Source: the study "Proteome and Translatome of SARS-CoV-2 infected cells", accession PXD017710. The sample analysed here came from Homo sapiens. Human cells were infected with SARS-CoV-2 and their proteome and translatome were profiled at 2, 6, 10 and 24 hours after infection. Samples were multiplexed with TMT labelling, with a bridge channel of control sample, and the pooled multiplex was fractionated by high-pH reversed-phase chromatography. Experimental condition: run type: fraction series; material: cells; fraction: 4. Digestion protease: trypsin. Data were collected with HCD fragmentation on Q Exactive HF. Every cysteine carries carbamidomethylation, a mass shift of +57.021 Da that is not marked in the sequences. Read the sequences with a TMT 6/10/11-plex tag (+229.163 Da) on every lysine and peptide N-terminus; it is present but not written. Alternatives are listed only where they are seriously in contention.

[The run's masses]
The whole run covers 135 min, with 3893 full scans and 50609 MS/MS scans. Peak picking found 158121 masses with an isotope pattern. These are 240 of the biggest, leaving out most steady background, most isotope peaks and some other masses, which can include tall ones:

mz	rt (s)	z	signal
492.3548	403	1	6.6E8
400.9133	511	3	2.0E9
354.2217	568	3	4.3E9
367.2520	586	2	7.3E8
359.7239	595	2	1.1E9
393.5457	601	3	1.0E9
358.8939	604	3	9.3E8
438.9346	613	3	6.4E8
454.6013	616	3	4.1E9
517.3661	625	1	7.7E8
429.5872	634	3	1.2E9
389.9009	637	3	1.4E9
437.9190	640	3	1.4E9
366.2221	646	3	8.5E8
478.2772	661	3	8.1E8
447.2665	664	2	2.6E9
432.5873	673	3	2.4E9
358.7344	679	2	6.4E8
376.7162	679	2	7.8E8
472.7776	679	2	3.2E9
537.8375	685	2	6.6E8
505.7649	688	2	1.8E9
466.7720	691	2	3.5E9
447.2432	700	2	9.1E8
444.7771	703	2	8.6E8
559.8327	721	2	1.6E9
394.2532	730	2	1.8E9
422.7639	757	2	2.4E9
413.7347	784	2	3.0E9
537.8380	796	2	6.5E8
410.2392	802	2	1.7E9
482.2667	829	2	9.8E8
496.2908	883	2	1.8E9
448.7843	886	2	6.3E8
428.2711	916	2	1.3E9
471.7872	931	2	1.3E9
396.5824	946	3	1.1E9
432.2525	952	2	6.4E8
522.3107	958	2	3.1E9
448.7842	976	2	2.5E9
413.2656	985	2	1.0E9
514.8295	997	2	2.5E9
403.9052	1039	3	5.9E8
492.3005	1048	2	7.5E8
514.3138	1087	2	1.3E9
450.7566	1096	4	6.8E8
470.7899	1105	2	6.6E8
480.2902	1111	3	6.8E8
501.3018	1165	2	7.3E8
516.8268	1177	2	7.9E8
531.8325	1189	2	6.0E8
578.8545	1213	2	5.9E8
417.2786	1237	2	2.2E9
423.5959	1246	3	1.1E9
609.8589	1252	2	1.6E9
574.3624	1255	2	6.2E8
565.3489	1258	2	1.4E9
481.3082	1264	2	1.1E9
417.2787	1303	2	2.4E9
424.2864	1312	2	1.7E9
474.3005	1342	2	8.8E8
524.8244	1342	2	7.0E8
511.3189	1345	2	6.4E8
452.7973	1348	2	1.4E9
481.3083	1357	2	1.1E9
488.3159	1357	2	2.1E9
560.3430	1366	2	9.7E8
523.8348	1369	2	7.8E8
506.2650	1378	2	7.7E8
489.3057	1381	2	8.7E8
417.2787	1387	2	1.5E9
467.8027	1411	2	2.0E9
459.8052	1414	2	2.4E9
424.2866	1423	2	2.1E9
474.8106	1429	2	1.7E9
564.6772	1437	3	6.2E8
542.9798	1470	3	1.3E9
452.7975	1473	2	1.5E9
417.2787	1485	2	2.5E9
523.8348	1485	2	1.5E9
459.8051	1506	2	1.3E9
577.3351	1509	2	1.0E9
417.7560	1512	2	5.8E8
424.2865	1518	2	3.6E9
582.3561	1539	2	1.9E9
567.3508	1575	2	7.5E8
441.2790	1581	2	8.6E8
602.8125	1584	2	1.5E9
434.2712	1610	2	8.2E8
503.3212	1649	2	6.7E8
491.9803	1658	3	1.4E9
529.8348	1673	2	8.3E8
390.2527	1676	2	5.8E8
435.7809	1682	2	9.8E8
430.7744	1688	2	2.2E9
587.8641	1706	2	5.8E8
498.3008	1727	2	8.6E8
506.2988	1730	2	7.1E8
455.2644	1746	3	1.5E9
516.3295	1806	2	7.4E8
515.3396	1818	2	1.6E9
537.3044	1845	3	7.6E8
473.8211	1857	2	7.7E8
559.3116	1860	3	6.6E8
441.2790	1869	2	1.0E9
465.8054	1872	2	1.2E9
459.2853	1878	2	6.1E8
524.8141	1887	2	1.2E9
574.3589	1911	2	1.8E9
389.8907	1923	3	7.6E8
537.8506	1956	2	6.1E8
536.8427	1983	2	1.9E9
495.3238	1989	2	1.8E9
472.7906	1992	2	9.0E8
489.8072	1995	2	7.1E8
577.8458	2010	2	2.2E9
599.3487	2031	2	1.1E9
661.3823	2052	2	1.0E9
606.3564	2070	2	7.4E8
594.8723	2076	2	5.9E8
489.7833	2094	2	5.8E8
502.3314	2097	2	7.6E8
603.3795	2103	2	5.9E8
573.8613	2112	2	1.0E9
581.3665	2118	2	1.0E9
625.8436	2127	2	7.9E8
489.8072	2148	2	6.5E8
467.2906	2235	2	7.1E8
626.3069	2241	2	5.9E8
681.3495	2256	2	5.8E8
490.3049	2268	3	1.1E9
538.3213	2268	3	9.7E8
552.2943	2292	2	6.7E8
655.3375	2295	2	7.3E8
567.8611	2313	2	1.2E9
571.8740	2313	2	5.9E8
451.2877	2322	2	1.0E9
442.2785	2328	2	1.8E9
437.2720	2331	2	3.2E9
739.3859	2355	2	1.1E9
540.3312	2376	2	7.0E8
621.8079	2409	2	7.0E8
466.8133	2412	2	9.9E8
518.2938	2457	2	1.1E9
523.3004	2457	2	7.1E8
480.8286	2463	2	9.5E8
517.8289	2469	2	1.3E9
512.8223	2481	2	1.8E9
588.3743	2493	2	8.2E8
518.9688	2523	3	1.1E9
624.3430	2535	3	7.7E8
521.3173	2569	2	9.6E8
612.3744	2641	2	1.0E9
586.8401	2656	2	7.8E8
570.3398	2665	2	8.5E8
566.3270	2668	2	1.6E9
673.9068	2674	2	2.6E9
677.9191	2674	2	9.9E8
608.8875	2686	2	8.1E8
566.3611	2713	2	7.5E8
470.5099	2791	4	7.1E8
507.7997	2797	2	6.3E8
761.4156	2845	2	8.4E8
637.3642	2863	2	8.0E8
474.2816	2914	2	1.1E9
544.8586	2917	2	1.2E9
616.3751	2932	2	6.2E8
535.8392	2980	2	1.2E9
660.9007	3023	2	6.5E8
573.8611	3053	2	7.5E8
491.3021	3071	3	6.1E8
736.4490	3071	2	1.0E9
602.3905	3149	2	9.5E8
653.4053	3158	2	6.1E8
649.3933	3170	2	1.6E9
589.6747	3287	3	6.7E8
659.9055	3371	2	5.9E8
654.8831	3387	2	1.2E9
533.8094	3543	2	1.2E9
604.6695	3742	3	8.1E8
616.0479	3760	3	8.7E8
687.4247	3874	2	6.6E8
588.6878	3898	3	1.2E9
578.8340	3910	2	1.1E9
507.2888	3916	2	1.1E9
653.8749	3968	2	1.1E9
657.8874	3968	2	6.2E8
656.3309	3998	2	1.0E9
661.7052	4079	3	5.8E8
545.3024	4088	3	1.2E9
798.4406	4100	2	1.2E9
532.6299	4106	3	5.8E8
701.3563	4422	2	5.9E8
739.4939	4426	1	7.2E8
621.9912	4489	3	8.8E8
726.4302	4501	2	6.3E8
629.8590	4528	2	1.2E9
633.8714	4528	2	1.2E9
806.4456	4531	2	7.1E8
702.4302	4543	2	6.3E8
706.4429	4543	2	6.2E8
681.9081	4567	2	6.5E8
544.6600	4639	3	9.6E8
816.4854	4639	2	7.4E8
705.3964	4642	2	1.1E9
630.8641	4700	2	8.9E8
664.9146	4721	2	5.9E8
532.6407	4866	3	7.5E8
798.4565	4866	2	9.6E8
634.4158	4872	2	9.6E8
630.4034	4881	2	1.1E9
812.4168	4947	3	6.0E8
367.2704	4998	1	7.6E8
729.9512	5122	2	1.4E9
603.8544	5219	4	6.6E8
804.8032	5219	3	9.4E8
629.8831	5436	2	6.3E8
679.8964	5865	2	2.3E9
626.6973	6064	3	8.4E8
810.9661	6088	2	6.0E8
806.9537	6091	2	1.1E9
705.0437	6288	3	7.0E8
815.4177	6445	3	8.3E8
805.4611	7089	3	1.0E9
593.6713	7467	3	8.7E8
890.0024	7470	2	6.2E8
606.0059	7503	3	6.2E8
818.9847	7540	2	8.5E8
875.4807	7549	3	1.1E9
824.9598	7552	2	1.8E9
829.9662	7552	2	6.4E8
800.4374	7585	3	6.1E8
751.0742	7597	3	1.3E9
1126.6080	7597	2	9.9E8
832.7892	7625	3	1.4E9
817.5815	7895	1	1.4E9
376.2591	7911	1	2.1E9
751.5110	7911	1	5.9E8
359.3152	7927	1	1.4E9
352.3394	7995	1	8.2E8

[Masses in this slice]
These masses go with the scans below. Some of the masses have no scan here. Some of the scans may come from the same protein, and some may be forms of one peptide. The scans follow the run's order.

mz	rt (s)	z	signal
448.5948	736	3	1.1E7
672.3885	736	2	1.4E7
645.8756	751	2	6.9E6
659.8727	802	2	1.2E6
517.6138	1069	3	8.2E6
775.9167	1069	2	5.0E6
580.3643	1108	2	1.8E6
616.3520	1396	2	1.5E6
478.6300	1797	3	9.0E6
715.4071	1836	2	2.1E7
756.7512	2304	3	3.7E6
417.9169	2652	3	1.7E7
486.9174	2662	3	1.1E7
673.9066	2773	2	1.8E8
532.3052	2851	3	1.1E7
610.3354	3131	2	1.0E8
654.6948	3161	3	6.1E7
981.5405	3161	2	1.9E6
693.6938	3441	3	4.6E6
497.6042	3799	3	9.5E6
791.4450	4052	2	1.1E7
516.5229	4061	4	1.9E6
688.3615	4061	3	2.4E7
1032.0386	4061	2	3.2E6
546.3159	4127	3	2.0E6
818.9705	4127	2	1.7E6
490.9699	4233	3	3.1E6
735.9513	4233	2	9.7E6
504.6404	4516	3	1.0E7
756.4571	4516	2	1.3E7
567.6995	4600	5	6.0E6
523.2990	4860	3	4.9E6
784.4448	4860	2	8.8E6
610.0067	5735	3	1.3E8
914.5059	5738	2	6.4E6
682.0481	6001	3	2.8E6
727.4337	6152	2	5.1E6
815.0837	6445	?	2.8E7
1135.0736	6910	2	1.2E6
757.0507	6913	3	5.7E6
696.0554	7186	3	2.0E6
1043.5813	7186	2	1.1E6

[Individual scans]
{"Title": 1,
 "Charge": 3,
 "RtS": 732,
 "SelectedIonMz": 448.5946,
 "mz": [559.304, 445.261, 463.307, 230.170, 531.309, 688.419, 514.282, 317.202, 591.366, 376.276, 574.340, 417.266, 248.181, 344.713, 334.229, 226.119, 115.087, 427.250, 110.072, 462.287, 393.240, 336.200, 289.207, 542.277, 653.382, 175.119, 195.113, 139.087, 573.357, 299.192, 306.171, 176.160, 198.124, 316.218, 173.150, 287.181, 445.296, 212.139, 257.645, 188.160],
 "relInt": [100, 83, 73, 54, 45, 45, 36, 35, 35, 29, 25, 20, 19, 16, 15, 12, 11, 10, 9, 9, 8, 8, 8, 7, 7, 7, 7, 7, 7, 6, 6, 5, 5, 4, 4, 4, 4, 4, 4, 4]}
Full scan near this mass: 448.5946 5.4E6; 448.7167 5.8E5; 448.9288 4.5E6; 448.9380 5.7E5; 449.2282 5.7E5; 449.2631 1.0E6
Peaks accounted for:
y1 +K 376.276
y2 +S 463.307
y3 +Q 591.366
y4 +P 688.419
y4^2 344.713
y5^2 +P 393.240
b1 +S 317.202
b2 +Q 445.261
b3 +N 559.304
y2-H2O 445.296
y3-H2O 573.357
y3-NH3 574.340
y3-H2O^2 287.181
y4-NH3^2 336.200
b2-H2O 427.250
b3-NH3 542.277
a1 289.207
a2 417.266
a3 531.309
internal-PP 195.113
internal-PQ-CO 198.124
internal-PQ 226.119
intact tag 230.170
Best match: SQNPPQSK
Confidence: 99%
Protein: CUGBP Elav-like family member 1 (CELF1, Q92879) (or a close relative)

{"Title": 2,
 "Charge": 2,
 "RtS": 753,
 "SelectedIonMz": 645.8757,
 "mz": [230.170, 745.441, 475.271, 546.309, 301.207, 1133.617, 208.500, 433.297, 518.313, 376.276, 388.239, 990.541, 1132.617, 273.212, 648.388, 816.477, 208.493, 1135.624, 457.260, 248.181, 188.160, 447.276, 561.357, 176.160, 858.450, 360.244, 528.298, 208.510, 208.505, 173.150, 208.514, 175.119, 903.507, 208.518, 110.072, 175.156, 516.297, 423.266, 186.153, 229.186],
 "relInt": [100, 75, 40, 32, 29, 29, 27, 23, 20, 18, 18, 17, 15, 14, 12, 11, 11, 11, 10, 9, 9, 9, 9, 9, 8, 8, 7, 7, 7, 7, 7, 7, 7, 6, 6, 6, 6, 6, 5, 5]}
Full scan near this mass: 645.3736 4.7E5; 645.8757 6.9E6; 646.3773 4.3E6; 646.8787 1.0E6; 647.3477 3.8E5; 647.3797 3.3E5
Peaks accounted for:
y1 +K 376.276
y2 +G 433.297
y3 +Q 561.357
y4 +S 648.388
y5 +P 745.441
y6 +A 816.477
y7 +S 903.507
y8 +S 990.541
b1 +A 301.207
b2 +S 388.239
b3 +S 475.271
b4 +A 546.309
b7 +PSQ 858.450
b3-H2O 457.260
b4-H2O 528.298
a1 273.212
a2 360.244
a3 447.276
a4 518.313
intact tag 230.170
Best match: ASSAPSQGK
Confidence: 99%
Protein: [F-actin]-monooxygenase MICAL3 (MICAL3, Q7RTP6)

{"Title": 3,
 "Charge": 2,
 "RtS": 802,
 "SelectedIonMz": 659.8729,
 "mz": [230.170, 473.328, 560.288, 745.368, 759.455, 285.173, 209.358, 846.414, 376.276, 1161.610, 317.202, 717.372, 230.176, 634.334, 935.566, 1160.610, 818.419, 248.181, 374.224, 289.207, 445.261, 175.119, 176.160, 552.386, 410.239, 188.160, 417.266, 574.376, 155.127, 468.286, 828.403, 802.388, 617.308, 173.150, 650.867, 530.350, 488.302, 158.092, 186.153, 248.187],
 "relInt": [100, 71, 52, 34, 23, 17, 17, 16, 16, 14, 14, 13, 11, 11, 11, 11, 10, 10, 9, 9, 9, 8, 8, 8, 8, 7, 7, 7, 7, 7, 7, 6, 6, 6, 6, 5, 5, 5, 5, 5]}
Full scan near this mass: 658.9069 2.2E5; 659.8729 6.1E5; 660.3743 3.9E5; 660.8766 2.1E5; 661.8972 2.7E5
Peaks accounted for:
y1 +K 376.276
y2 +P 473.328
y3 +T 574.376
y5 +GQ 759.455
b1 +S 317.202
b2 +G 374.224
b3 +A 445.261
b4 +D 560.288
b5 +G 617.308
b6 +Q 745.368
b7 +T 846.414
b7-H2O 828.403
a1 289.207
a3 417.266
a6 717.372
a7 818.419
precursor-H2O^2 650.867
intact tag 230.170
Best match: SGADGQTPK
Confidence: 99%
Protein: Trans-Golgi network integral membrane protein 2 (TGOLN2, O43493)

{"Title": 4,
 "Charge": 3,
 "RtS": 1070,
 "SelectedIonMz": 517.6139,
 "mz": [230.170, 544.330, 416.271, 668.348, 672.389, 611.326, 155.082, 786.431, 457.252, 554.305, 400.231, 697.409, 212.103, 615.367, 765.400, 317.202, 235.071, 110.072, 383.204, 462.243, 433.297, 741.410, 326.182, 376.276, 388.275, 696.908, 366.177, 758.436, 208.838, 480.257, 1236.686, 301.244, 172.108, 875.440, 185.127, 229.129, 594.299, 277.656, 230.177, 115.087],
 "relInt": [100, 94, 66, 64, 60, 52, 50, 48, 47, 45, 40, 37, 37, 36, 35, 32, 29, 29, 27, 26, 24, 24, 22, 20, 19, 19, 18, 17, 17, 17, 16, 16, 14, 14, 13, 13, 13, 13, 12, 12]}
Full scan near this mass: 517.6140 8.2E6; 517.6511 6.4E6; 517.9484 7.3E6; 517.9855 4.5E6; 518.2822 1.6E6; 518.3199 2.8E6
Peaks accounted for:
y4 400.231
y5 +G 457.252
y5^2 229.129
y6 +P 554.305
y6^2 277.656
y7 +G 611.326
y8 +G 668.348
y9 +P 765.400
y9^2 383.204
b1 +S 317.202
b2 +V 416.271
b3 +Q 544.330
b4 +A 615.367
b5 +G 672.389
b6 +N 786.431
y1-NH3 172.108
y7-NH3 594.299
a2 388.275
a6 758.436
internal-PG 155.082
internal-NP 212.103
internal-PGGPG 366.177
intact tag 230.170
Best match: SVQAGNPGGPGPGGR[Methyl]
Confidence: 90%
Protein: Far upstream element-binding protein 1 (FUBP1, Q96AE4)

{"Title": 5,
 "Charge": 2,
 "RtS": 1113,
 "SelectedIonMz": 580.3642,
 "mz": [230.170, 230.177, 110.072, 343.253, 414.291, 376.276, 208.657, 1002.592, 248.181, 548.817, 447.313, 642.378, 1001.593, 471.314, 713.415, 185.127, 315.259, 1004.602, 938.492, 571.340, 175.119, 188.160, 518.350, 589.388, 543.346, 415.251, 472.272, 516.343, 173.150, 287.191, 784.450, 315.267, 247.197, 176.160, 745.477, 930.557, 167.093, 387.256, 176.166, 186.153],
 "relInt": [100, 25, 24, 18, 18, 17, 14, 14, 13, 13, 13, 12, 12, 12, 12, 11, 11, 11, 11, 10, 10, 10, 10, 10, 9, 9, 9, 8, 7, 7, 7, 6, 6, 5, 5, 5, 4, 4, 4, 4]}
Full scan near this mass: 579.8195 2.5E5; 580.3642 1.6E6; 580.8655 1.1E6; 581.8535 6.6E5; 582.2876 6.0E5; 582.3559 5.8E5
Peaks accounted for:
y1 +K 376.276
y2 +A 447.313
y3 +A 518.350
y4 +A 589.388
y6 +GV 745.477
b1 +G 287.191
b2 +Q 415.251
b3 +G 472.272
b4 +V 571.340
b5 +A 642.378
b6 +A 713.415
b7 +A 784.450
a2 387.256
a4 543.346
intact tag 230.170
Best match: GQGVAAAK
Confidence: 99%
Protein: Coiled-coil and C2 domain-containing protein 1B (CC2D1B, Q5T0F9)

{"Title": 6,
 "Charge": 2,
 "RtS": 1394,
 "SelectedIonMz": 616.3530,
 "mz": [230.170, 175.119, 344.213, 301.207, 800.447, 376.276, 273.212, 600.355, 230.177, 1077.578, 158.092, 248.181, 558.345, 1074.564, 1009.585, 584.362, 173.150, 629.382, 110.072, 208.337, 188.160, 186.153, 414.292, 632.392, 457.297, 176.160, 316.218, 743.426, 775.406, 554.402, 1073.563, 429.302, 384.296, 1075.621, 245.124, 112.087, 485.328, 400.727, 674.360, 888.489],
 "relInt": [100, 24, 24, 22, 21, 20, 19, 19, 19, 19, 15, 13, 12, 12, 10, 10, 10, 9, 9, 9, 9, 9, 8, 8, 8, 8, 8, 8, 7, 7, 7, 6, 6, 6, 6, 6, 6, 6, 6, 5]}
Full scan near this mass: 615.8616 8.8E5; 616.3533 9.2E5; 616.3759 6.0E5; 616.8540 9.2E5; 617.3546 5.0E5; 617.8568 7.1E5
Peaks accounted for:
y1 +R 175.119
y7 674.360
y8 +T 775.406
y9 +L 888.489
b1 +N 344.213
b2 +L 457.297
b3 +T 558.345
b4 +A 629.382
b5 +N 743.426
b6 +G 800.447
y1-NH3 158.092
y2-NH3 245.124
a1 316.218
a2 429.302
imm R-NH3 112.087
intact tag 230.170
Best match: NLTANGVASR
Confidence: 99%
Protein: Exportin-4 (XPO4, Q9C0E2)

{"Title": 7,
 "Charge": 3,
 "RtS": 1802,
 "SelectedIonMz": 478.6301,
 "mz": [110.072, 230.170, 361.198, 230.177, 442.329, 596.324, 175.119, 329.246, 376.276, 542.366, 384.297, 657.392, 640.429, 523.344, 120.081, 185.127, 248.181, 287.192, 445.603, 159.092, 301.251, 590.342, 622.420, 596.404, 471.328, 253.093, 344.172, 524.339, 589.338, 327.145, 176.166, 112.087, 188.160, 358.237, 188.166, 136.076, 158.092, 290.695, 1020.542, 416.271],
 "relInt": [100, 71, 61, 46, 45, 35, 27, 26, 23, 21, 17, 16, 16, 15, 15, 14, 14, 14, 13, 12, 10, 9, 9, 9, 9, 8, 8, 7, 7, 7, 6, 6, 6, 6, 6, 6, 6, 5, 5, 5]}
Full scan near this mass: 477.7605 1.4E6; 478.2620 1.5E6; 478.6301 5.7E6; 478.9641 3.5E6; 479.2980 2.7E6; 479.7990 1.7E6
Peaks accounted for: -
Best match: none found

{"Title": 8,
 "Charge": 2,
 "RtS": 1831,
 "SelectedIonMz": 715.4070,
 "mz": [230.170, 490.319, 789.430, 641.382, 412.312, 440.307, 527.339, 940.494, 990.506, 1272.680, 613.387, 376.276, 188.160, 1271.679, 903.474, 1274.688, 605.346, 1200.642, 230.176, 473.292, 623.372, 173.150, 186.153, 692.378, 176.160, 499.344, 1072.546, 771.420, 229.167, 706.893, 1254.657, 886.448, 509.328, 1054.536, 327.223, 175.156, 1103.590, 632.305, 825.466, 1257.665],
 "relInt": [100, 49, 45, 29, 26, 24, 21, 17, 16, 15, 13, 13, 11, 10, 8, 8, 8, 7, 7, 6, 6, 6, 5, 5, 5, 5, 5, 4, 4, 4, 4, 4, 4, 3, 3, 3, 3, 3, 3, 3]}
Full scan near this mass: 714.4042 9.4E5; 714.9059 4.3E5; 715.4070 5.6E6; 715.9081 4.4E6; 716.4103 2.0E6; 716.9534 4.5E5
Peaks accounted for:
y1 +K 376.276
y2 +N 490.319
y3 +D 605.346
y4 +S 692.378
y5 +P 789.430
y6 +N 903.474
y7 +S 990.506
y8 +I 1103.590
b1 +P 327.223
b2 +I 440.307
b3 +S 527.339
b4 +N 641.382
b6 +PS 825.466
b7 +D 940.494
b8 +N 1054.536
y2-NH3 473.292
y5-H2O 771.420
y6-NH3 886.448
b3-H2O 509.328
b4-H2O 623.372
a2 412.312
a3 499.344
a4 613.387
precursor-NH3^2 706.893
intact tag 230.170
Best match: PISNPSDNK
Confidence: 99%
Protein: Trans-Golgi network integral membrane protein 2 (TGOLN2, O43493)

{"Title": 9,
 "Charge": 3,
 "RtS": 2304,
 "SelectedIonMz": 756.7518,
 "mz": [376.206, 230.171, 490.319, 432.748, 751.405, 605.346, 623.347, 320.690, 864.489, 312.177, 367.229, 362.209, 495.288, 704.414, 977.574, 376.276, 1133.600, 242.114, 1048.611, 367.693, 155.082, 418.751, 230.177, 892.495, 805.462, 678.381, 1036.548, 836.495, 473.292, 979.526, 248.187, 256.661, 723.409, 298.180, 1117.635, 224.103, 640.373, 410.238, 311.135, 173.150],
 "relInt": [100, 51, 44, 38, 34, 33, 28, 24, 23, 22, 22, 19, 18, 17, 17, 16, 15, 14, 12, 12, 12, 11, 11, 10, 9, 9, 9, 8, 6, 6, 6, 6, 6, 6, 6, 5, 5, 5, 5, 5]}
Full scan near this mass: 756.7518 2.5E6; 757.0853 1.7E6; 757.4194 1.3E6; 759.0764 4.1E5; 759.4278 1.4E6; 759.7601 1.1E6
Peaks accounted for:
y1 +K 376.276
y2 +N 490.319
y3 +D 605.346
y4 +V 704.414
y5 +T 805.462
y6 +S 892.495
y7 +S 979.526
y8 +G 1036.548
y9 +P 1133.600
b1 +H 367.229
b2 +Q 495.288
b3 +Q 623.347
b3^2 312.177
b4 +Q 751.405
b4^2 376.206
b5 +L 864.489
b5^2 432.748
b6 +L 977.574
b7 +A 1048.611
y2-NH3 473.292
b4-NH3^2 367.693
b8-H2O 1117.635
a4 723.409
a5 836.495
internal-PG 155.082
internal-SPG-H2O 224.103
internal-SPG 242.114
intact tag 230.171
Best match: HQQQLLASPGSSTVDNK
Confidence: 99%
Protein: Exportin-4 (XPO4, Q9C0E2)

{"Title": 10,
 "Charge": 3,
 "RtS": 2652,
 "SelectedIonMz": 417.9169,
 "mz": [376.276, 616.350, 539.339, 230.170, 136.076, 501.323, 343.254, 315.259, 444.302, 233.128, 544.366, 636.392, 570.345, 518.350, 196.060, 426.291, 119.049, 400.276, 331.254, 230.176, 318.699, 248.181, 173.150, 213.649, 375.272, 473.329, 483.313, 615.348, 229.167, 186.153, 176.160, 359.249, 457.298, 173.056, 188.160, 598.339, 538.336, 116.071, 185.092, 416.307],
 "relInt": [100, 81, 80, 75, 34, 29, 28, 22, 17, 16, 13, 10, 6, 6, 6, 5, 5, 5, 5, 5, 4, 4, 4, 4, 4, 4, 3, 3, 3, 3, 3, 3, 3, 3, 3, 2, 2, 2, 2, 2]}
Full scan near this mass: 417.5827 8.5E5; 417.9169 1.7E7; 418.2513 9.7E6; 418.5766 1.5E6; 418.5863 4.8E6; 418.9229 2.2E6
Peaks accounted for:
y1 +K 376.276
y2 +Y 539.339
y3 +P 636.392
y3^2 318.699
b1 +I 343.254
b2 +T 444.302
b3 +G 501.323
b4 +D 616.350
y1-NH3 359.249
b2-H2O 426.291
b3-H2O 483.313
b4-H2O 598.339
a1 315.259
a2 416.307
a3 473.329
internal-GD 173.056
imm Y 136.076
intact tag 230.170
Best match: ITGDPYK
Confidence: 99%
Protein: Far upstream element-binding protein 1 (FUBP1, Q96AE4)

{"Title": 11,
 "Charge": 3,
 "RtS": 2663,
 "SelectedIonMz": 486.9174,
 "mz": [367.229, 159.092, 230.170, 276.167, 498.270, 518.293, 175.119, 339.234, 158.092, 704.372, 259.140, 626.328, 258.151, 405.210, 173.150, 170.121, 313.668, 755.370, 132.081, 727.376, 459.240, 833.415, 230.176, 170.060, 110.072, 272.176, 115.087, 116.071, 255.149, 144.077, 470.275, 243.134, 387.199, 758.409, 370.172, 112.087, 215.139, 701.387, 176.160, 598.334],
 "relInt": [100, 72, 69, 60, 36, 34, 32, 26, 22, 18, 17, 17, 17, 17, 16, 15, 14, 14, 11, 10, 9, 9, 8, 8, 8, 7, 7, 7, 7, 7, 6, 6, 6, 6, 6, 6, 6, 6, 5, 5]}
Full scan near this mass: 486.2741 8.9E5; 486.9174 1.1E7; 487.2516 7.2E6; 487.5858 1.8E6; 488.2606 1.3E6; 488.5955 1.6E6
Peaks accounted for:
y1 +R 175.119
y2 +T 276.167
y3 +E 405.210
y4 +L 518.293
y5 +W 704.372
y6 +E 833.415
b1 +H 367.229
b2 +M 498.270
b3 +Q 626.328
b3^2 313.668
b4 +E 755.370
y1-NH3 158.092
y2-NH3 259.140
y3-H2O 387.199
a1 339.234
a2 470.275
a3 598.334
a4 727.376
internal-LE-CO 215.139
internal-LE 243.134
imm H 110.072
imm R-NH3 112.087
imm W 159.092
intact tag 230.170
Best match: HMQEWLETR
Confidence: 99%
Protein: Acylphosphatase-1 (ACYP1, P07311)

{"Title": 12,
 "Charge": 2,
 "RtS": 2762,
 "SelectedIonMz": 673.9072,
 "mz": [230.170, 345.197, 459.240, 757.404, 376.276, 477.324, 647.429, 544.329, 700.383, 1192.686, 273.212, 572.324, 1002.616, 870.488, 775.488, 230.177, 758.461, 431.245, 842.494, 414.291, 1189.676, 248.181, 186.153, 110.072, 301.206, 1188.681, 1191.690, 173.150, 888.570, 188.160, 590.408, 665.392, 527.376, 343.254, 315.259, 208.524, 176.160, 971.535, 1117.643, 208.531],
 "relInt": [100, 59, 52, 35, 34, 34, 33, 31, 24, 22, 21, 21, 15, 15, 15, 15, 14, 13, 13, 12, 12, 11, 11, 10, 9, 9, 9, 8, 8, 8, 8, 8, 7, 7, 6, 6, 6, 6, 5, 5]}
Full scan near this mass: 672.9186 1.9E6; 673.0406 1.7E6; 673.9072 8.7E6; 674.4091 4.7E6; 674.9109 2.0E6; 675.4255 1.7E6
Peaks accounted for: -
Best match: no confident match

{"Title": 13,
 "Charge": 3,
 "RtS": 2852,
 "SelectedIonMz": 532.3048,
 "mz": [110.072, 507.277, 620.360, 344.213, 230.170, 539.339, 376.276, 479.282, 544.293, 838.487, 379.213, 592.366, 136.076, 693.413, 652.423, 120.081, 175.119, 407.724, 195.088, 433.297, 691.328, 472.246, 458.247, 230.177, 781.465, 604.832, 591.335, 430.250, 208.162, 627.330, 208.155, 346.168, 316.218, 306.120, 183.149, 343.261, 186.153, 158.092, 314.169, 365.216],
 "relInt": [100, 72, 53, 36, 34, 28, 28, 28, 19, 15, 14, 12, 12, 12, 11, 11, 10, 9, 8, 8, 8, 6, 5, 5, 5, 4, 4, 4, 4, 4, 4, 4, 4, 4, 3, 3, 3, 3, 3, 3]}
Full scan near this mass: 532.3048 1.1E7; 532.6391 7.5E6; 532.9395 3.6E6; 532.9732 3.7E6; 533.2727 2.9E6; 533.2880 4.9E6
Peaks accounted for:
y1 +K 376.276
y2 +Y 539.339
y3 +L 652.423
y4 +E 781.465
y5 +G 838.487
b1 +N 344.213
b2 +Y 507.277
b3 +I 620.360
b4^2 +H 379.213
b5^2 +G 407.724
b6^2 +E 472.246
a1 316.218
a2 479.282
a3 592.366
internal-HG 195.088
imm H 110.072
imm Y 136.076
intact tag 230.170
Best match: NYIHGELYK
Confidence: 99%
Protein: Cell surface A33 antigen (GPA33, Q99795)

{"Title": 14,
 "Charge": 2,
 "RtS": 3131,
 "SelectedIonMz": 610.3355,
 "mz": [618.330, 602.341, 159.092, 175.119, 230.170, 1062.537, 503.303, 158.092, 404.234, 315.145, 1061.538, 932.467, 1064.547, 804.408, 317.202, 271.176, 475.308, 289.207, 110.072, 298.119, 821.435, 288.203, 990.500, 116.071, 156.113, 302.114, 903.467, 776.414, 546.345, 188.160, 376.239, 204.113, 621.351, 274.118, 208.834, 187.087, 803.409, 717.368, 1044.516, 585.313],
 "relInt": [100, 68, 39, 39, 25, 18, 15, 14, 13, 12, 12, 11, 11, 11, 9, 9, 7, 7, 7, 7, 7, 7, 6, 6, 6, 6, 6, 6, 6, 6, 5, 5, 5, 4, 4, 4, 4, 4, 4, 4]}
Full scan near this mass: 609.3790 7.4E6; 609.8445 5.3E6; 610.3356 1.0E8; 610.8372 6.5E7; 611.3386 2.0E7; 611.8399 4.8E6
Peaks accounted for:
y1 +R 175.119
y2 +I 288.203
y4 +WQ 602.341
y5 +D 717.368
y7 +SV 903.467
b1 +S 317.202
b2 +S 404.234
b3 +V 503.303
b4 +D 618.330
b5 +W 804.408
b6 +Q 932.467
y1-NH3 158.092
y2-NH3 271.176
y4-NH3 585.313
a1 289.207
a2 376.239
a3 475.308
a5 776.414
internal-DW-CO 274.118
internal-DW 302.114
internal-WQ 315.145
imm W 159.092
intact tag 230.170
Best match: SSVDWQIR
Confidence: 99%
Protein: Argininosuccinate lyase (ASL, P04424)

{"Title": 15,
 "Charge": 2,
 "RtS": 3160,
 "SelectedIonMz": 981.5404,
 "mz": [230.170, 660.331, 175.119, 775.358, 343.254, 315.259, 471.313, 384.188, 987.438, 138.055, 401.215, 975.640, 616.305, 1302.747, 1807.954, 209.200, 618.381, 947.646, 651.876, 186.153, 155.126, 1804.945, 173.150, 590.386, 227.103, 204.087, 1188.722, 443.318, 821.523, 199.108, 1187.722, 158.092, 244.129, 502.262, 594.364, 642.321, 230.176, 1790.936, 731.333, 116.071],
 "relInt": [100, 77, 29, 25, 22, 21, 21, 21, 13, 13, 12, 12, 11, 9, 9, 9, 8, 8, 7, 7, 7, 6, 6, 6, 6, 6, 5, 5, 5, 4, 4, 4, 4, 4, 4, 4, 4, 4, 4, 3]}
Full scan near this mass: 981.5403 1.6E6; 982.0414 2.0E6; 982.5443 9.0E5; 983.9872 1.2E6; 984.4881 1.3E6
Peaks accounted for:
y1 +R 175.119
y3 +PE 401.215
y4 +T 502.262
y6 +GT 660.331
y7 +D 775.358
y9 +PD 987.438
b1 +I 343.254
b2 +Q 471.313
b3 +F 618.381
b4 +K 975.640
b6 +PD 1187.722
b6^2 594.364
b7 +D 1302.747
b7^2 651.876
y1-NH3 158.092
y3-NH3 384.188
y6-H2O 642.321
a1 315.259
a2 443.318
a3 590.386
a4 947.646
internal-TP 199.108
internal-PE 227.103
intact tag 230.170
b6 M+1 1188.722
Best match: IQFKPDDGTTPER
Confidence: 99%
Protein: Far upstream element-binding protein 1 (FUBP1, Q96AE4)

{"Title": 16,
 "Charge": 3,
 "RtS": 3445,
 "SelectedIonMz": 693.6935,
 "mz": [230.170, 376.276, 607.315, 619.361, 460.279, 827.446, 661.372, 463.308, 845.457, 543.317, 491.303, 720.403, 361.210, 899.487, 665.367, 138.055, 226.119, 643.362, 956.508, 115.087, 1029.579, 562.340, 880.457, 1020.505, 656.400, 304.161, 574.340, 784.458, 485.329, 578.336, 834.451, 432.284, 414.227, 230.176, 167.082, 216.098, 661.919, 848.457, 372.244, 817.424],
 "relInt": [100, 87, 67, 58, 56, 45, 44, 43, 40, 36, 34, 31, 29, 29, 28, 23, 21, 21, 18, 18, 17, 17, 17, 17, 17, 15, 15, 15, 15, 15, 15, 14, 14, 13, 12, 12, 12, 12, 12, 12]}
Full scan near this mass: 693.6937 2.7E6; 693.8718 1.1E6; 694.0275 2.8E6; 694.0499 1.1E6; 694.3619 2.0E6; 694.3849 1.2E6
Peaks accounted for:
y1 +K 376.276
y2 +D 491.303
y3 +A 562.340
y4 +G 619.361
y6 +NT 834.451
b1 +M 361.210
b2 +V 460.279
b3 +M[Oxidation] 607.315
b4 +I 720.403
b5 +Q 848.457
b7 +DG 1020.505
y6-NH3 817.424
b3-CH4SO 543.317
b4-CH4SO 656.400
b5-CH4SO 784.458
b6-CH4SO 899.487
b7-CH4SO 956.508
a2 432.284
internal-NT 216.098
internal-PQ 226.119
intact tag 230.170
Best match: MVM[Oxidation]IQDGPQNTGADK
Confidence: 99%
Protein: Far upstream element-binding protein 1 (FUBP1, Q96AE4)

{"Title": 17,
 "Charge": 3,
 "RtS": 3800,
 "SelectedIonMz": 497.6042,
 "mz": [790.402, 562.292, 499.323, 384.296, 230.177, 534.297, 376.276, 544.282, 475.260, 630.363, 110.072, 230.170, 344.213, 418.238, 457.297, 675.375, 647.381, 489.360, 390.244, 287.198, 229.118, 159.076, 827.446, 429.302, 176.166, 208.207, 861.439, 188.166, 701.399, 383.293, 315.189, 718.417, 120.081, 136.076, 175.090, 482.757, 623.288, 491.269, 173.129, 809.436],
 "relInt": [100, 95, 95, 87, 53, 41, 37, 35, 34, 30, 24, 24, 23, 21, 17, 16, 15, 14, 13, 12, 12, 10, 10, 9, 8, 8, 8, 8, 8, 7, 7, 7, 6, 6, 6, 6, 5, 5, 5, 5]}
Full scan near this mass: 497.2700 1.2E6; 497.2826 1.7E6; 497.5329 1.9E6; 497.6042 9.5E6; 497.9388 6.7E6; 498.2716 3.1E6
Peaks accounted for: -
Best match: no confident match

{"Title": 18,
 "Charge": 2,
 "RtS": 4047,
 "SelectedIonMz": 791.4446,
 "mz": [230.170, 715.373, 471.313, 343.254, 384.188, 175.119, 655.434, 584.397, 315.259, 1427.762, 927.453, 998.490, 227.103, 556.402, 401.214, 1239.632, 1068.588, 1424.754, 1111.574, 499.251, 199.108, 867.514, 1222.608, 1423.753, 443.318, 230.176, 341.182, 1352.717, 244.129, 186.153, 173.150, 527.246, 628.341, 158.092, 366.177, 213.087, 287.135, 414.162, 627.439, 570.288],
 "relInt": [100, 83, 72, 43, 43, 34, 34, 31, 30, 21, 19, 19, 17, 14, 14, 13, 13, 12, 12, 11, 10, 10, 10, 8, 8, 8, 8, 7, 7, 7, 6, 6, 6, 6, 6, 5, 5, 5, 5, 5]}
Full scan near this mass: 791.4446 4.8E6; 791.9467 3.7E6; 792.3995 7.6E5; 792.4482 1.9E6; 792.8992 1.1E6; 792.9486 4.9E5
Peaks accounted for:
y1 +R 175.119
y3 +PE 401.214
y6 +GGL 628.341
y7 +S 715.373
y9 +PD 927.453
y10 +A 998.490
y11 +I 1111.574
y12 +Q 1239.632
b1 +I 343.254
b2 +Q 471.313
b3 +I 584.397
b4 +A 655.434
b6 +PD 867.514
b9 +SGG 1068.588
y1-NH3 158.092
y2-NH3 287.135
y3-NH3 384.188
y12-NH3 1222.608
a1 315.259
a2 443.318
a3 556.402
a4 627.439
internal-PE-CO 199.108
internal-PD 213.087
internal-PE 227.103
internal-PDSGG 414.162
internal-PDSGGL 527.246
intact tag 230.170
Best match: IQIAPDSGGLPER
Confidence: 99%
Protein: Far upstream element-binding protein 1 (FUBP1, Q96AE4)

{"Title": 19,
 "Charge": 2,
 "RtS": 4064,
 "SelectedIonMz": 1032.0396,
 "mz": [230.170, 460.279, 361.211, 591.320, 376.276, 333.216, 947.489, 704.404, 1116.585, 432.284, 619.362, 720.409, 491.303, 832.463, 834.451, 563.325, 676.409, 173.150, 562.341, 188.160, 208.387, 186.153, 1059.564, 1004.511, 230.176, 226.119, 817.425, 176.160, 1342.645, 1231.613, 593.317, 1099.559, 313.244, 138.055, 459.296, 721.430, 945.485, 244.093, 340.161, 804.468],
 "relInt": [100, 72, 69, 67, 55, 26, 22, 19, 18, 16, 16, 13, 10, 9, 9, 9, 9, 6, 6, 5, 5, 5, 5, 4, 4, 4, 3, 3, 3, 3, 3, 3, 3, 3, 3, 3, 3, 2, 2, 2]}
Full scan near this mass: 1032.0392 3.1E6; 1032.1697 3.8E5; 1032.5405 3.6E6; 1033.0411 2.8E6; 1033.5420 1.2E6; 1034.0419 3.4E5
Relative to scan 16, the neutral mass is about 15.99 Da lighter. The peaks in common include scan 16's b1, b2, y1, y2, y3, y4 and y6. Shifted by that mass: scan 16's b3 to 591.320, b4 to 704.404, b5 to 832.463, b7 to 1004.511.
Peaks accounted for:
y1 +K 376.276
y2 +D 491.303
y3 +A 562.341
y4 +G 619.362
y5 +T 720.409
y6 +N 834.451
y8 +PQ 1059.564
y9 +G 1116.585
y10 +D 1231.613
b1 +M 361.211
b2 +V 460.279
b3 +M 591.320
b4 +I 704.404
b5 +Q 832.463
b6 +D 947.489
b7 +G 1004.511
y6-NH3 817.425
y7-NH3 945.485
y9-NH3 1099.559
y11-NH3 1342.645
a1 333.216
a2 432.284
a3 563.325
a4 676.409
a5 804.468
internal-PQ 226.119
internal-QD 244.093
internal-PQN 340.161
intact tag 230.170
Best match: MVMIQDGPQNTGADK
Confidence: 99%
Protein: Far upstream element-binding protein 1 (FUBP1, Q96AE4)

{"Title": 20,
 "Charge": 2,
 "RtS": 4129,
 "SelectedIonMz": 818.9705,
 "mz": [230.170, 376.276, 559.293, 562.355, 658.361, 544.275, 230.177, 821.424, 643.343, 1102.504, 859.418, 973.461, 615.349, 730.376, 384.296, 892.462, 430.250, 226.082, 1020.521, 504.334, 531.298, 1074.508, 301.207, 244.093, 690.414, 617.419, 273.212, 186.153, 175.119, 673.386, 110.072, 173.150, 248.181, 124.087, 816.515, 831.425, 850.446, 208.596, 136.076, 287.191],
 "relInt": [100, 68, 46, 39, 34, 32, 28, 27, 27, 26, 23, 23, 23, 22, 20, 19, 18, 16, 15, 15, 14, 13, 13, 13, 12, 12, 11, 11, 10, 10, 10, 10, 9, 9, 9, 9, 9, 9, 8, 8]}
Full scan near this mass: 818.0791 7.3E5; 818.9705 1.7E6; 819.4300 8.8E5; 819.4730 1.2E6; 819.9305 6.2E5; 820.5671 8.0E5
Peaks accounted for:
y1 +K 376.276
y2 +Q 504.334
y3 +L 617.419
y5 +AQ 816.515
b1 +A 301.207
b2 +E 430.250
b3 +E 559.293
b4 +V 658.361
b5 +Y 821.424
b6 +A 892.462
b7 +Q 1020.521
a1 273.212
a3 531.298
imm Y 136.076
intact tag 230.170
Best match: AEEVYAQLQK
Confidence: 99%
Protein: Coiled-coil and C2 domain-containing protein 1B (CC2D1B, Q5T0F9)

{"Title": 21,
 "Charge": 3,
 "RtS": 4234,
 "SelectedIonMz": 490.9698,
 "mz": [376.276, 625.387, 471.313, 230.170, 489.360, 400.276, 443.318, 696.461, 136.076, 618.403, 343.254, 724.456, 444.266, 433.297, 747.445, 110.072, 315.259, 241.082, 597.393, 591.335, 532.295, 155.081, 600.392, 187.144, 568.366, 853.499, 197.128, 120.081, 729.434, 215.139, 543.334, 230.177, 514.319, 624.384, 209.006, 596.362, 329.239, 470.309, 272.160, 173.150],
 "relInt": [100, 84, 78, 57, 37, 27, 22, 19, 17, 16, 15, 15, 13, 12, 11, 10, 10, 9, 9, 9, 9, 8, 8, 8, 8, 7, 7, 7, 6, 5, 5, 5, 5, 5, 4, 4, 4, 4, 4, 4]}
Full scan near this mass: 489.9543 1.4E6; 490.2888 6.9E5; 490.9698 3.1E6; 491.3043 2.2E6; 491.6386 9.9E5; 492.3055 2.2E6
Peaks accounted for:
y1 +K 376.276
y2 +I 489.360
y3 +E 618.403
y4 +E 747.445
b1 +I 343.254
b2 +G 400.276
b3 +A 471.313
b4 +P 568.366
b5 +G 625.387
b6 +V 724.456
b7 +E 853.499
y3-H2O 600.392
y4-H2O 729.434
a1 315.259
a3 443.318
a5 597.393
a6 696.461
internal-PG 155.081
intact tag 230.170
Best match: IGAPGVEEIK
Confidence: 99%
Protein: Serine/threonine-protein kinase 38 (STK38, Q15208)

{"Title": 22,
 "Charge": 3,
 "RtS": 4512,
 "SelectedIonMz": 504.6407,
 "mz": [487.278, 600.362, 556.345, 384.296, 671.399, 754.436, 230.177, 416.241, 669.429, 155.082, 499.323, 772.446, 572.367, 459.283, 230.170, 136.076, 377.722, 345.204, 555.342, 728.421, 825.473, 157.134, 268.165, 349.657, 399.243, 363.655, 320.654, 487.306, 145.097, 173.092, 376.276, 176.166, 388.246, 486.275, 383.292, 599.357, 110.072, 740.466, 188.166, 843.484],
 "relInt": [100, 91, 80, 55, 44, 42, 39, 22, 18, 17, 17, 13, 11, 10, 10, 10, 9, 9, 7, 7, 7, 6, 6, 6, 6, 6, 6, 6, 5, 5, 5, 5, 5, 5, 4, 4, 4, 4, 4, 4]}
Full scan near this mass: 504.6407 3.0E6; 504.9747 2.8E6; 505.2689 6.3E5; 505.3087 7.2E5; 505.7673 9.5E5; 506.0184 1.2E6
Peaks accounted for:
y1 +K 376.276
y3 +HR 669.429
y4 +A 740.466
b3 +GSL 487.306
b5 +PS 671.399
b6 +T 772.446
b7 +A 843.484
b6-H2O 754.436
b7-H2O 825.473
imm H 110.072
intact tag 230.170
Best match: GSLPSTAHRK
Confidence: 95%
Protein: Oxysterol-binding protein-related protein 7 (OSBPL7, Q9BZF2)

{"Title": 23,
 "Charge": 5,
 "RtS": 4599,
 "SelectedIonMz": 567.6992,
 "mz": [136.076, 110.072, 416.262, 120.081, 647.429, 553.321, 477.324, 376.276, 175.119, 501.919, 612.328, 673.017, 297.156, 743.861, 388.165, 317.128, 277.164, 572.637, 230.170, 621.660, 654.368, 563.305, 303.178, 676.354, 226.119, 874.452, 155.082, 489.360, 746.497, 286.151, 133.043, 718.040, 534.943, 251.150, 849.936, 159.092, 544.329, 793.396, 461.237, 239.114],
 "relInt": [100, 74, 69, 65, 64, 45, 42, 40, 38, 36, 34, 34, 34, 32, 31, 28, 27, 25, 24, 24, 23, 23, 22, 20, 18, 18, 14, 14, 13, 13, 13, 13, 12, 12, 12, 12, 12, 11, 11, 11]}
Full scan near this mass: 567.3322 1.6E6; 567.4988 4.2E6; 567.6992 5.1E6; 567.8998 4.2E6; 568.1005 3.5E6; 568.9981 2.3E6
Peaks accounted for:
y1 +R 175.119
y2 +Q 303.178
y3 +L 416.262
y4 +H 553.321
y4^2 277.164
y5 +T 654.368
y7 +GY 874.452
b4 676.354
b11^3 501.919
b12^3 +V 534.943
b13^3 +L 572.637
b14^3 +F 621.660
b16^3 +PG 673.017
y2-NH3 286.151
b11-NH3^2 743.861
b12-NH3^2 793.396
b13-NH3^2 849.936
internal-PG 155.082
internal-TH 239.114
internal-HL 251.150
imm H 110.072
imm F 120.081
imm Y 136.076
intact tag 230.170
Best match: TMVDRAEAERDVLFPGYTHLQR at M+1
Confidence: 99%
Protein: Argininosuccinate lyase (ASL, P04424)

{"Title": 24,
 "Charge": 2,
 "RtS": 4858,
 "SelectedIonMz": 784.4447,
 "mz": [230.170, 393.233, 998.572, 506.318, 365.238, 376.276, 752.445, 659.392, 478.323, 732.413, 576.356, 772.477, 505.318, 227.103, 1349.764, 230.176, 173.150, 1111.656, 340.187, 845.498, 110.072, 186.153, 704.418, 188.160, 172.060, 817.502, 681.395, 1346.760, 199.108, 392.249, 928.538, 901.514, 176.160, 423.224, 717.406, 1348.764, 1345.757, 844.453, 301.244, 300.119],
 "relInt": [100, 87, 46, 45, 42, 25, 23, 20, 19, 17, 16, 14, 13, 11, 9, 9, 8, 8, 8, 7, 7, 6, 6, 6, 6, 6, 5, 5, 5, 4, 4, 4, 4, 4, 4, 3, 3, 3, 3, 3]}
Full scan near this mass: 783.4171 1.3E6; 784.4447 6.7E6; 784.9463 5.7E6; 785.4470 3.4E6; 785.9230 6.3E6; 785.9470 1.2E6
Peaks accounted for:
y1 +K 376.276
y2 +E 505.318
y3 +A 576.356
b1 +Y 393.233
b2 +L 506.318
b4 +PE 732.413
b5 +L 845.498
y4-CH4SO 659.392
y5-CH4SO 772.477
y6-CH4SO 901.514
y7-CH4SO 998.572
y8-CH4SO 1111.656
b6-CH4SO 928.538
a1 365.238
a2 478.323
a4 704.418
a5 817.502
precursor-CH4SO^2 752.445
internal-PE-CO 199.108
internal-PE 227.103
internal-LPE 340.187
intact tag 230.170
Best match: YLPELM[Oxidation]AEK
Confidence: 99%
Protein: KH domain-containing, RNA-binding, signal transduction-associated protein 1 (KHDRBS1, Q07666) (or a close relative)

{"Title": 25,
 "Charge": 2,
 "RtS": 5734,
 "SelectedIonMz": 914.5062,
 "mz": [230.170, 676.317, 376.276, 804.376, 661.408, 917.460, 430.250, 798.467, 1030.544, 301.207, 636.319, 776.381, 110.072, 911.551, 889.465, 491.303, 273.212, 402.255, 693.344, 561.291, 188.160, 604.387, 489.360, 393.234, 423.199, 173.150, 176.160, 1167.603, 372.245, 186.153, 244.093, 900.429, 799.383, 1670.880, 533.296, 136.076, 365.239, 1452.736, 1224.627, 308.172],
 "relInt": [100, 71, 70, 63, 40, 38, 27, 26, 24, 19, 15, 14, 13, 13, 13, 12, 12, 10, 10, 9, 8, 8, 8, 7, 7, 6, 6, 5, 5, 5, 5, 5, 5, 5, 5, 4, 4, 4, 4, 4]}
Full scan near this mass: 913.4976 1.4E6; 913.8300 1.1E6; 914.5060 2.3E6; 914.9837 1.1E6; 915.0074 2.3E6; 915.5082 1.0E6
Peaks accounted for:
y1 +K 376.276
y2 +D 491.303
y3 +L 604.387
y4 +G 661.408
y5 +H 798.467
y6 +L 911.551
b1 +A 301.207
b2 +E 430.250
b3 +M 561.291
b4 +D 676.317
b5 +Q 804.376
b6 +I 917.460
b7 +L 1030.544
b8 +H 1167.603
b9 +G 1224.627
b11 +LD 1452.736
b6-NH3 900.429
a1 273.212
a2 402.255
a3 533.296
a5 776.381
a6 889.465
internal-DQ 244.093
internal-LHG 308.172
internal-HGLD 423.199
imm H 110.072
intact tag 230.170
Best match: AEMDQILHGLDK
Confidence: 99%
Protein: Argininosuccinate lyase (ASL, P04424)

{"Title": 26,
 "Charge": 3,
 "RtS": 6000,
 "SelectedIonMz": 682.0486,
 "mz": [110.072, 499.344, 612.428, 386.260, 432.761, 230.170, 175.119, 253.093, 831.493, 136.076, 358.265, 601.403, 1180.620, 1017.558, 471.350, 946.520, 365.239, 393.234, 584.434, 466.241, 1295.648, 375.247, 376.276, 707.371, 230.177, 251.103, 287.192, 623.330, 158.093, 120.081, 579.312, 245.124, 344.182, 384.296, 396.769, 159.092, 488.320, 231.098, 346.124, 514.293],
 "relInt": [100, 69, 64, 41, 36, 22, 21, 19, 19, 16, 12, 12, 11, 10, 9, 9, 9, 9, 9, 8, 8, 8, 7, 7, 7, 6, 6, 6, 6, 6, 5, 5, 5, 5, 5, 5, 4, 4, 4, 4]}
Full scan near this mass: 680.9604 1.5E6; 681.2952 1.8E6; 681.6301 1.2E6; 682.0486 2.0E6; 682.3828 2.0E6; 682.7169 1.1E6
Peaks accounted for:
y1 +R 175.119
y4 +LLS 488.320
y5 +L 601.403
y7 +TE 831.493
y8 +D 946.520
y9 +A 1017.558
y10 +Y 1180.620
y11 +D 1295.648
b1 +G 287.192
b2 +V 386.260
b3 +I 499.344
b4 +L 612.428
b5^2 +H 375.247
b6^2 +D 432.761
b7^2 +Y 514.293
y1-NH3 158.093
y2-NH3 245.124
a2 358.265
a3 471.350
a4 584.434
internal-TE 231.098
internal-HD 253.093
internal-TEL 344.182
internal-DTE 346.124
imm H 110.072
imm Y 136.076
intact tag 230.170
Best match: GVILHDYADTELLLSR
Confidence: 99%
Protein: [F-actin]-monooxygenase MICAL3 (MICAL3, Q7RTP6)

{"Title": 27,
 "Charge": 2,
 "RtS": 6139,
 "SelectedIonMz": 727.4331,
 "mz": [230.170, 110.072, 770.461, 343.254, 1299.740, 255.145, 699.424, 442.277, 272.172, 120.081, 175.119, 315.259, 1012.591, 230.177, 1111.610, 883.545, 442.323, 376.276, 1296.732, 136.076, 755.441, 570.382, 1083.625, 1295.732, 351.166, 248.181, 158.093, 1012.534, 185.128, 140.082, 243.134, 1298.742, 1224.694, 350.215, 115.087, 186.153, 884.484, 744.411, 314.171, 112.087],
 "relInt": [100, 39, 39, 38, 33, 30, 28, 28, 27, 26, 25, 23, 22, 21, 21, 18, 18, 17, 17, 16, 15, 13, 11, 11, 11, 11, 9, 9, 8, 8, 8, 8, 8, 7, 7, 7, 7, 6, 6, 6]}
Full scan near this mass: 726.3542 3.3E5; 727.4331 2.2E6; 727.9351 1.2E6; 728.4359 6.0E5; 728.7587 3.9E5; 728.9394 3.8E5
Peaks accounted for:
y1 +R 175.119
y2 +P 272.172
y4 +AV 442.277
y7 +ALE 755.441
y8 +E 884.484
y9 +Q 1012.534
y10 +V 1111.610
b1 +L 343.254
b2 +V 442.323
b3 +Q 570.382
b4 +E 699.424
b5 +A 770.461
b6 +L 883.545
b7 +E 1012.591
b8 +A 1083.625
y1-NH3 158.093
y2-NH3 255.145
a1 315.259
internal-AL 185.128
internal-LE 243.134
internal-EAL 314.171
imm R-NH3 112.087
intact tag 230.170
Best match: LVQEALEAVPR
Confidence: 99%
Protein: Periodic tryptophan protein 2 homolog (PWP2, Q15269)

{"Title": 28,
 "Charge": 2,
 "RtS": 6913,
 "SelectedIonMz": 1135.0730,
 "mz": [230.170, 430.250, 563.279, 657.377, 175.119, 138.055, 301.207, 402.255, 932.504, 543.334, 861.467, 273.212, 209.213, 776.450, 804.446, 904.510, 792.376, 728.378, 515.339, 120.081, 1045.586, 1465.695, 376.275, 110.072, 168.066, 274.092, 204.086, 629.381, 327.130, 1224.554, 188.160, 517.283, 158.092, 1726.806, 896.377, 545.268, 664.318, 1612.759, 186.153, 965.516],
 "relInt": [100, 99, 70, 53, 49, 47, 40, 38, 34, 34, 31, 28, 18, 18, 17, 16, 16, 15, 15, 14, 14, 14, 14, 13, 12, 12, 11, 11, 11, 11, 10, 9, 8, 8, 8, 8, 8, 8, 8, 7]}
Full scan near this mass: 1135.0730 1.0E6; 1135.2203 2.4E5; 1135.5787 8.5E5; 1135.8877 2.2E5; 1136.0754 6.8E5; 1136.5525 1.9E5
Peaks accounted for:
y1 +R 175.119
y5 563.279
y8 +SMD 896.377
y11 +TLN 1224.554
y14 +GAI 1465.695
y15 +F 1612.759
y16 +N 1726.806
b1 +A 301.207
b2 +E 430.250
b3 +L 543.334
b4 +N 657.377
b5 +F 804.446
b6 +G 861.467
b7 +A 932.504
b8 +I 1045.586
y1-NH3 158.092
y5-H2O 545.268
a1 273.212
a2 402.255
a3 515.339
a4 629.381
a5 776.450
a7 904.510
imm F 120.081
intact tag 230.170
Best match: AELNFGAITLNSMDATSER
Confidence: 99%
Protein: Argininosuccinate lyase (ASL, P04424)

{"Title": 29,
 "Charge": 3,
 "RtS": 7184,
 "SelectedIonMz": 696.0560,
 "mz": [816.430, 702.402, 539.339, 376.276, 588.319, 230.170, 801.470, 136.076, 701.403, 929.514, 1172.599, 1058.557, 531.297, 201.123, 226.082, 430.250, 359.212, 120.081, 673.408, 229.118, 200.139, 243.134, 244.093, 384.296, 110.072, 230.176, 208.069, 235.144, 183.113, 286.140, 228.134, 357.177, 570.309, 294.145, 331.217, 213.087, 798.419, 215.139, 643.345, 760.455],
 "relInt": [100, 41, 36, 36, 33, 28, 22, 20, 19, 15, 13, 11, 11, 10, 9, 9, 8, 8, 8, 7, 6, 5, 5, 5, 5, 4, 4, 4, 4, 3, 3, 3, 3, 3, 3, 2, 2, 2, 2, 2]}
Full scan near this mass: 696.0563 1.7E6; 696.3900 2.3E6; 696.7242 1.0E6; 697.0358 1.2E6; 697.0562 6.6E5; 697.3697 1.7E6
Peaks accounted for:
y1 +K 376.276
y2 +Y 539.339
y3 +Y 702.402
y4 +V 801.470
b1 +E 359.212
b2 +A 430.250
b3 +T 531.297
b4 +G 588.319
b5 +I 701.403
b6 +D 816.430
b7 +L 929.514
b8 +E 1058.557
b9 +N 1172.599
b4-H2O 570.309
b6-H2O 798.419
a1 331.217
a5 673.408
internal-NI-CO 200.139
internal-ID-CO 201.123
internal-LE-CO 215.139
internal-EN-H2O 226.082
internal-NI 228.134
internal-ID 229.118
internal-LE 243.134
internal-EN 244.093
internal-GID 286.140
internal-LEN 357.177
imm Y 136.076
intact tag 230.170
Best match: EATGIDLENIVYYK
Confidence: 99%
Protein: [F-actin]-monooxygenase MICAL3 (MICAL3, Q7RTP6)

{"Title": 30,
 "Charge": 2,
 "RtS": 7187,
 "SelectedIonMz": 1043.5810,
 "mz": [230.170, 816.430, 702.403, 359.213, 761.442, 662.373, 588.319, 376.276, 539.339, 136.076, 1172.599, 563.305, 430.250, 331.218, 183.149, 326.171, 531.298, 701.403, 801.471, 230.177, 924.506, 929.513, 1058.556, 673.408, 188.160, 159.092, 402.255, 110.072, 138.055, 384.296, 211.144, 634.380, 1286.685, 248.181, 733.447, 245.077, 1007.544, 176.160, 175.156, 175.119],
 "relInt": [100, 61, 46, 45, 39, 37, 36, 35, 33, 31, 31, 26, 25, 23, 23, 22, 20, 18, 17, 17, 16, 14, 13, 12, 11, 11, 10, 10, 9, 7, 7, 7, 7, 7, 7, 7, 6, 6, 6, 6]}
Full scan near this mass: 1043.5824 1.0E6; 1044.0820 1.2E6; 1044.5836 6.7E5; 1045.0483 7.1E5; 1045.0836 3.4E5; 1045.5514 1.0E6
The same neutral mass as scan 29, at another charge and at about the same time. The peaks in common include that scan's b6, b7, b8, b9, y1, y2, y3 and y4.
Peaks accounted for:
y1 +K 376.276
y2 +Y 539.339
y3 +Y 702.403
y4 +V 801.471
b1 +E 359.213
b2 +A 430.250
b3 +T 531.298
b4 +G 588.319
b5 +I 701.403
b6 +D 816.430
b7 +L 929.513
b8 +E 1058.556
b9 +N 1172.599
a1 331.218
a2 402.255
a5 673.408
imm Y 136.076
intact tag 230.170
Best match: EATGIDLENIVYYK
Confidence: 99%
Protein: [F-actin]-monooxygenase MICAL3 (MICAL3, Q7RTP6)

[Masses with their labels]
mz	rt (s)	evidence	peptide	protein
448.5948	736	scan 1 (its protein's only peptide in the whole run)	SQNPPQSK	CELF1 (or a close relative) (rests on one peptide)
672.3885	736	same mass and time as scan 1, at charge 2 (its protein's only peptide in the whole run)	SQNPPQSK	CELF1 (or a close relative) (rests on one peptide)
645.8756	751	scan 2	ASSAPSQGK	MICAL3
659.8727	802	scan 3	SGADGQTPK	TGOLN2
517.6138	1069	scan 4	SVQAGNPGGPGPGGR[Methyl]	FUBP1
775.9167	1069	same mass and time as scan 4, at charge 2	SVQAGNPGGPGPGGR[Methyl]	FUBP1
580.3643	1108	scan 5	GQGVAAAK	CC2D1B
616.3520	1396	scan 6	NLTANGVASR	XPO4
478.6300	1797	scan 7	unassigned	-
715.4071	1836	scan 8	PISNPSDNK	TGOLN2
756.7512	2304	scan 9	HQQQLLASPGSSTVDNK	XPO4
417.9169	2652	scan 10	ITGDPYK	FUBP1
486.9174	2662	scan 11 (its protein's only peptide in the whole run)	HMQEWLETR	ACYP1 (rests on one peptide)
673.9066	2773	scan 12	unassigned	-
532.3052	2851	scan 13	NYIHGELYK	GPA33
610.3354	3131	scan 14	SSVDWQIR	ASL
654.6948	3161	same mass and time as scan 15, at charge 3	IQFKPDDGTTPER	FUBP1
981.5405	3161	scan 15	IQFKPDDGTTPER	FUBP1
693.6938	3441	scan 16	MVM[Oxidation]IQDGPQNTGADK	FUBP1
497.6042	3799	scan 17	unassigned	-
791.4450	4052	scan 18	IQIAPDSGGLPER	FUBP1
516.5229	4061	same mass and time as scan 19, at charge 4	MVMIQDGPQNTGADK	FUBP1
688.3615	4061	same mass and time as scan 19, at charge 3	MVMIQDGPQNTGADK	FUBP1
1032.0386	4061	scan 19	MVMIQDGPQNTGADK	FUBP1
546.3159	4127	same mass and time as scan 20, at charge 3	AEEVYAQLQK	CC2D1B
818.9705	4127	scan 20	AEEVYAQLQK	CC2D1B
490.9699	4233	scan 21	IGAPGVEEIK	STK38
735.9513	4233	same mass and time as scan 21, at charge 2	IGAPGVEEIK	STK38
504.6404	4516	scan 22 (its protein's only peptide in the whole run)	GSLPSTAHRK	OSBPL7 (rests on one peptide)
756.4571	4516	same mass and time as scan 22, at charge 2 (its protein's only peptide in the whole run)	GSLPSTAHRK	OSBPL7 (rests on one peptide)
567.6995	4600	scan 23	TMVDRAEAERDVLFPGYTHLQR at M+1	ASL
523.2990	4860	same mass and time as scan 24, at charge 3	YLPELM[Oxidation]AEK	KHDRBS1 (or a close relative)
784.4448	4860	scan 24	YLPELM[Oxidation]AEK	KHDRBS1 (or a close relative)
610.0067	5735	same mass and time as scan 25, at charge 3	AEMDQILHGLDK	ASL
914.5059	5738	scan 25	AEMDQILHGLDK	ASL
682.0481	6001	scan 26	GVILHDYADTELLLSR	MICAL3
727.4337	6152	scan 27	LVQEALEAVPR	PWP2
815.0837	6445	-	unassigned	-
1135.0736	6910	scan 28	AELNFGAITLNSMDATSER	ASL
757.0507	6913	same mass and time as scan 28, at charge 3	AELNFGAITLNSMDATSER	ASL
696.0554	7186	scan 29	EATGIDLENIVYYK	MICAL3
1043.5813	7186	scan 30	EATGIDLENIVYYK	MICAL3

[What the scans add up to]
- Scans 2, 26, 29 and 30: 3 peptides of [F-actin]-monooxygenase MICAL3 (MICAL3, Q7RTP6). These scans cover residues 280-293, 312-327 and 1635-1643 of its 2002 residues.
- Scans 3 and 8: 2 peptides of Trans-Golgi network integral membrane protein 2 (TGOLN2, O43493). These scans cover residues 182-190 and 265-273 of its 437 residues.
- Scans 4, 10, 15, 16, 18 and 19: 5 peptides of Far upstream element-binding protein 1 (FUBP1, Q96AE4). These scans cover residues 134-146, 219-233, 237-243, 309-321 and 345-359 of its 644 residues.
- Scans 5 and 20: 2 peptides of Coiled-coil and C2 domain-containing protein 1B (CC2D1B, Q5T0F9). These scans cover residues 15-22 and 616-625 of its 858 residues.
- Scans 6 and 9: 2 peptides of Exportin-4 (XPO4, Q9C0E2). These scans cover residues 449-458 and 514-530 of its 1151 residues.
- Scans 14, 23, 25 and 28: 4 peptides of Argininosuccinate lyase (ASL, P04424). These scans cover residues 58-69, 142-163, 218-236 and 446-453 of its 464 residues.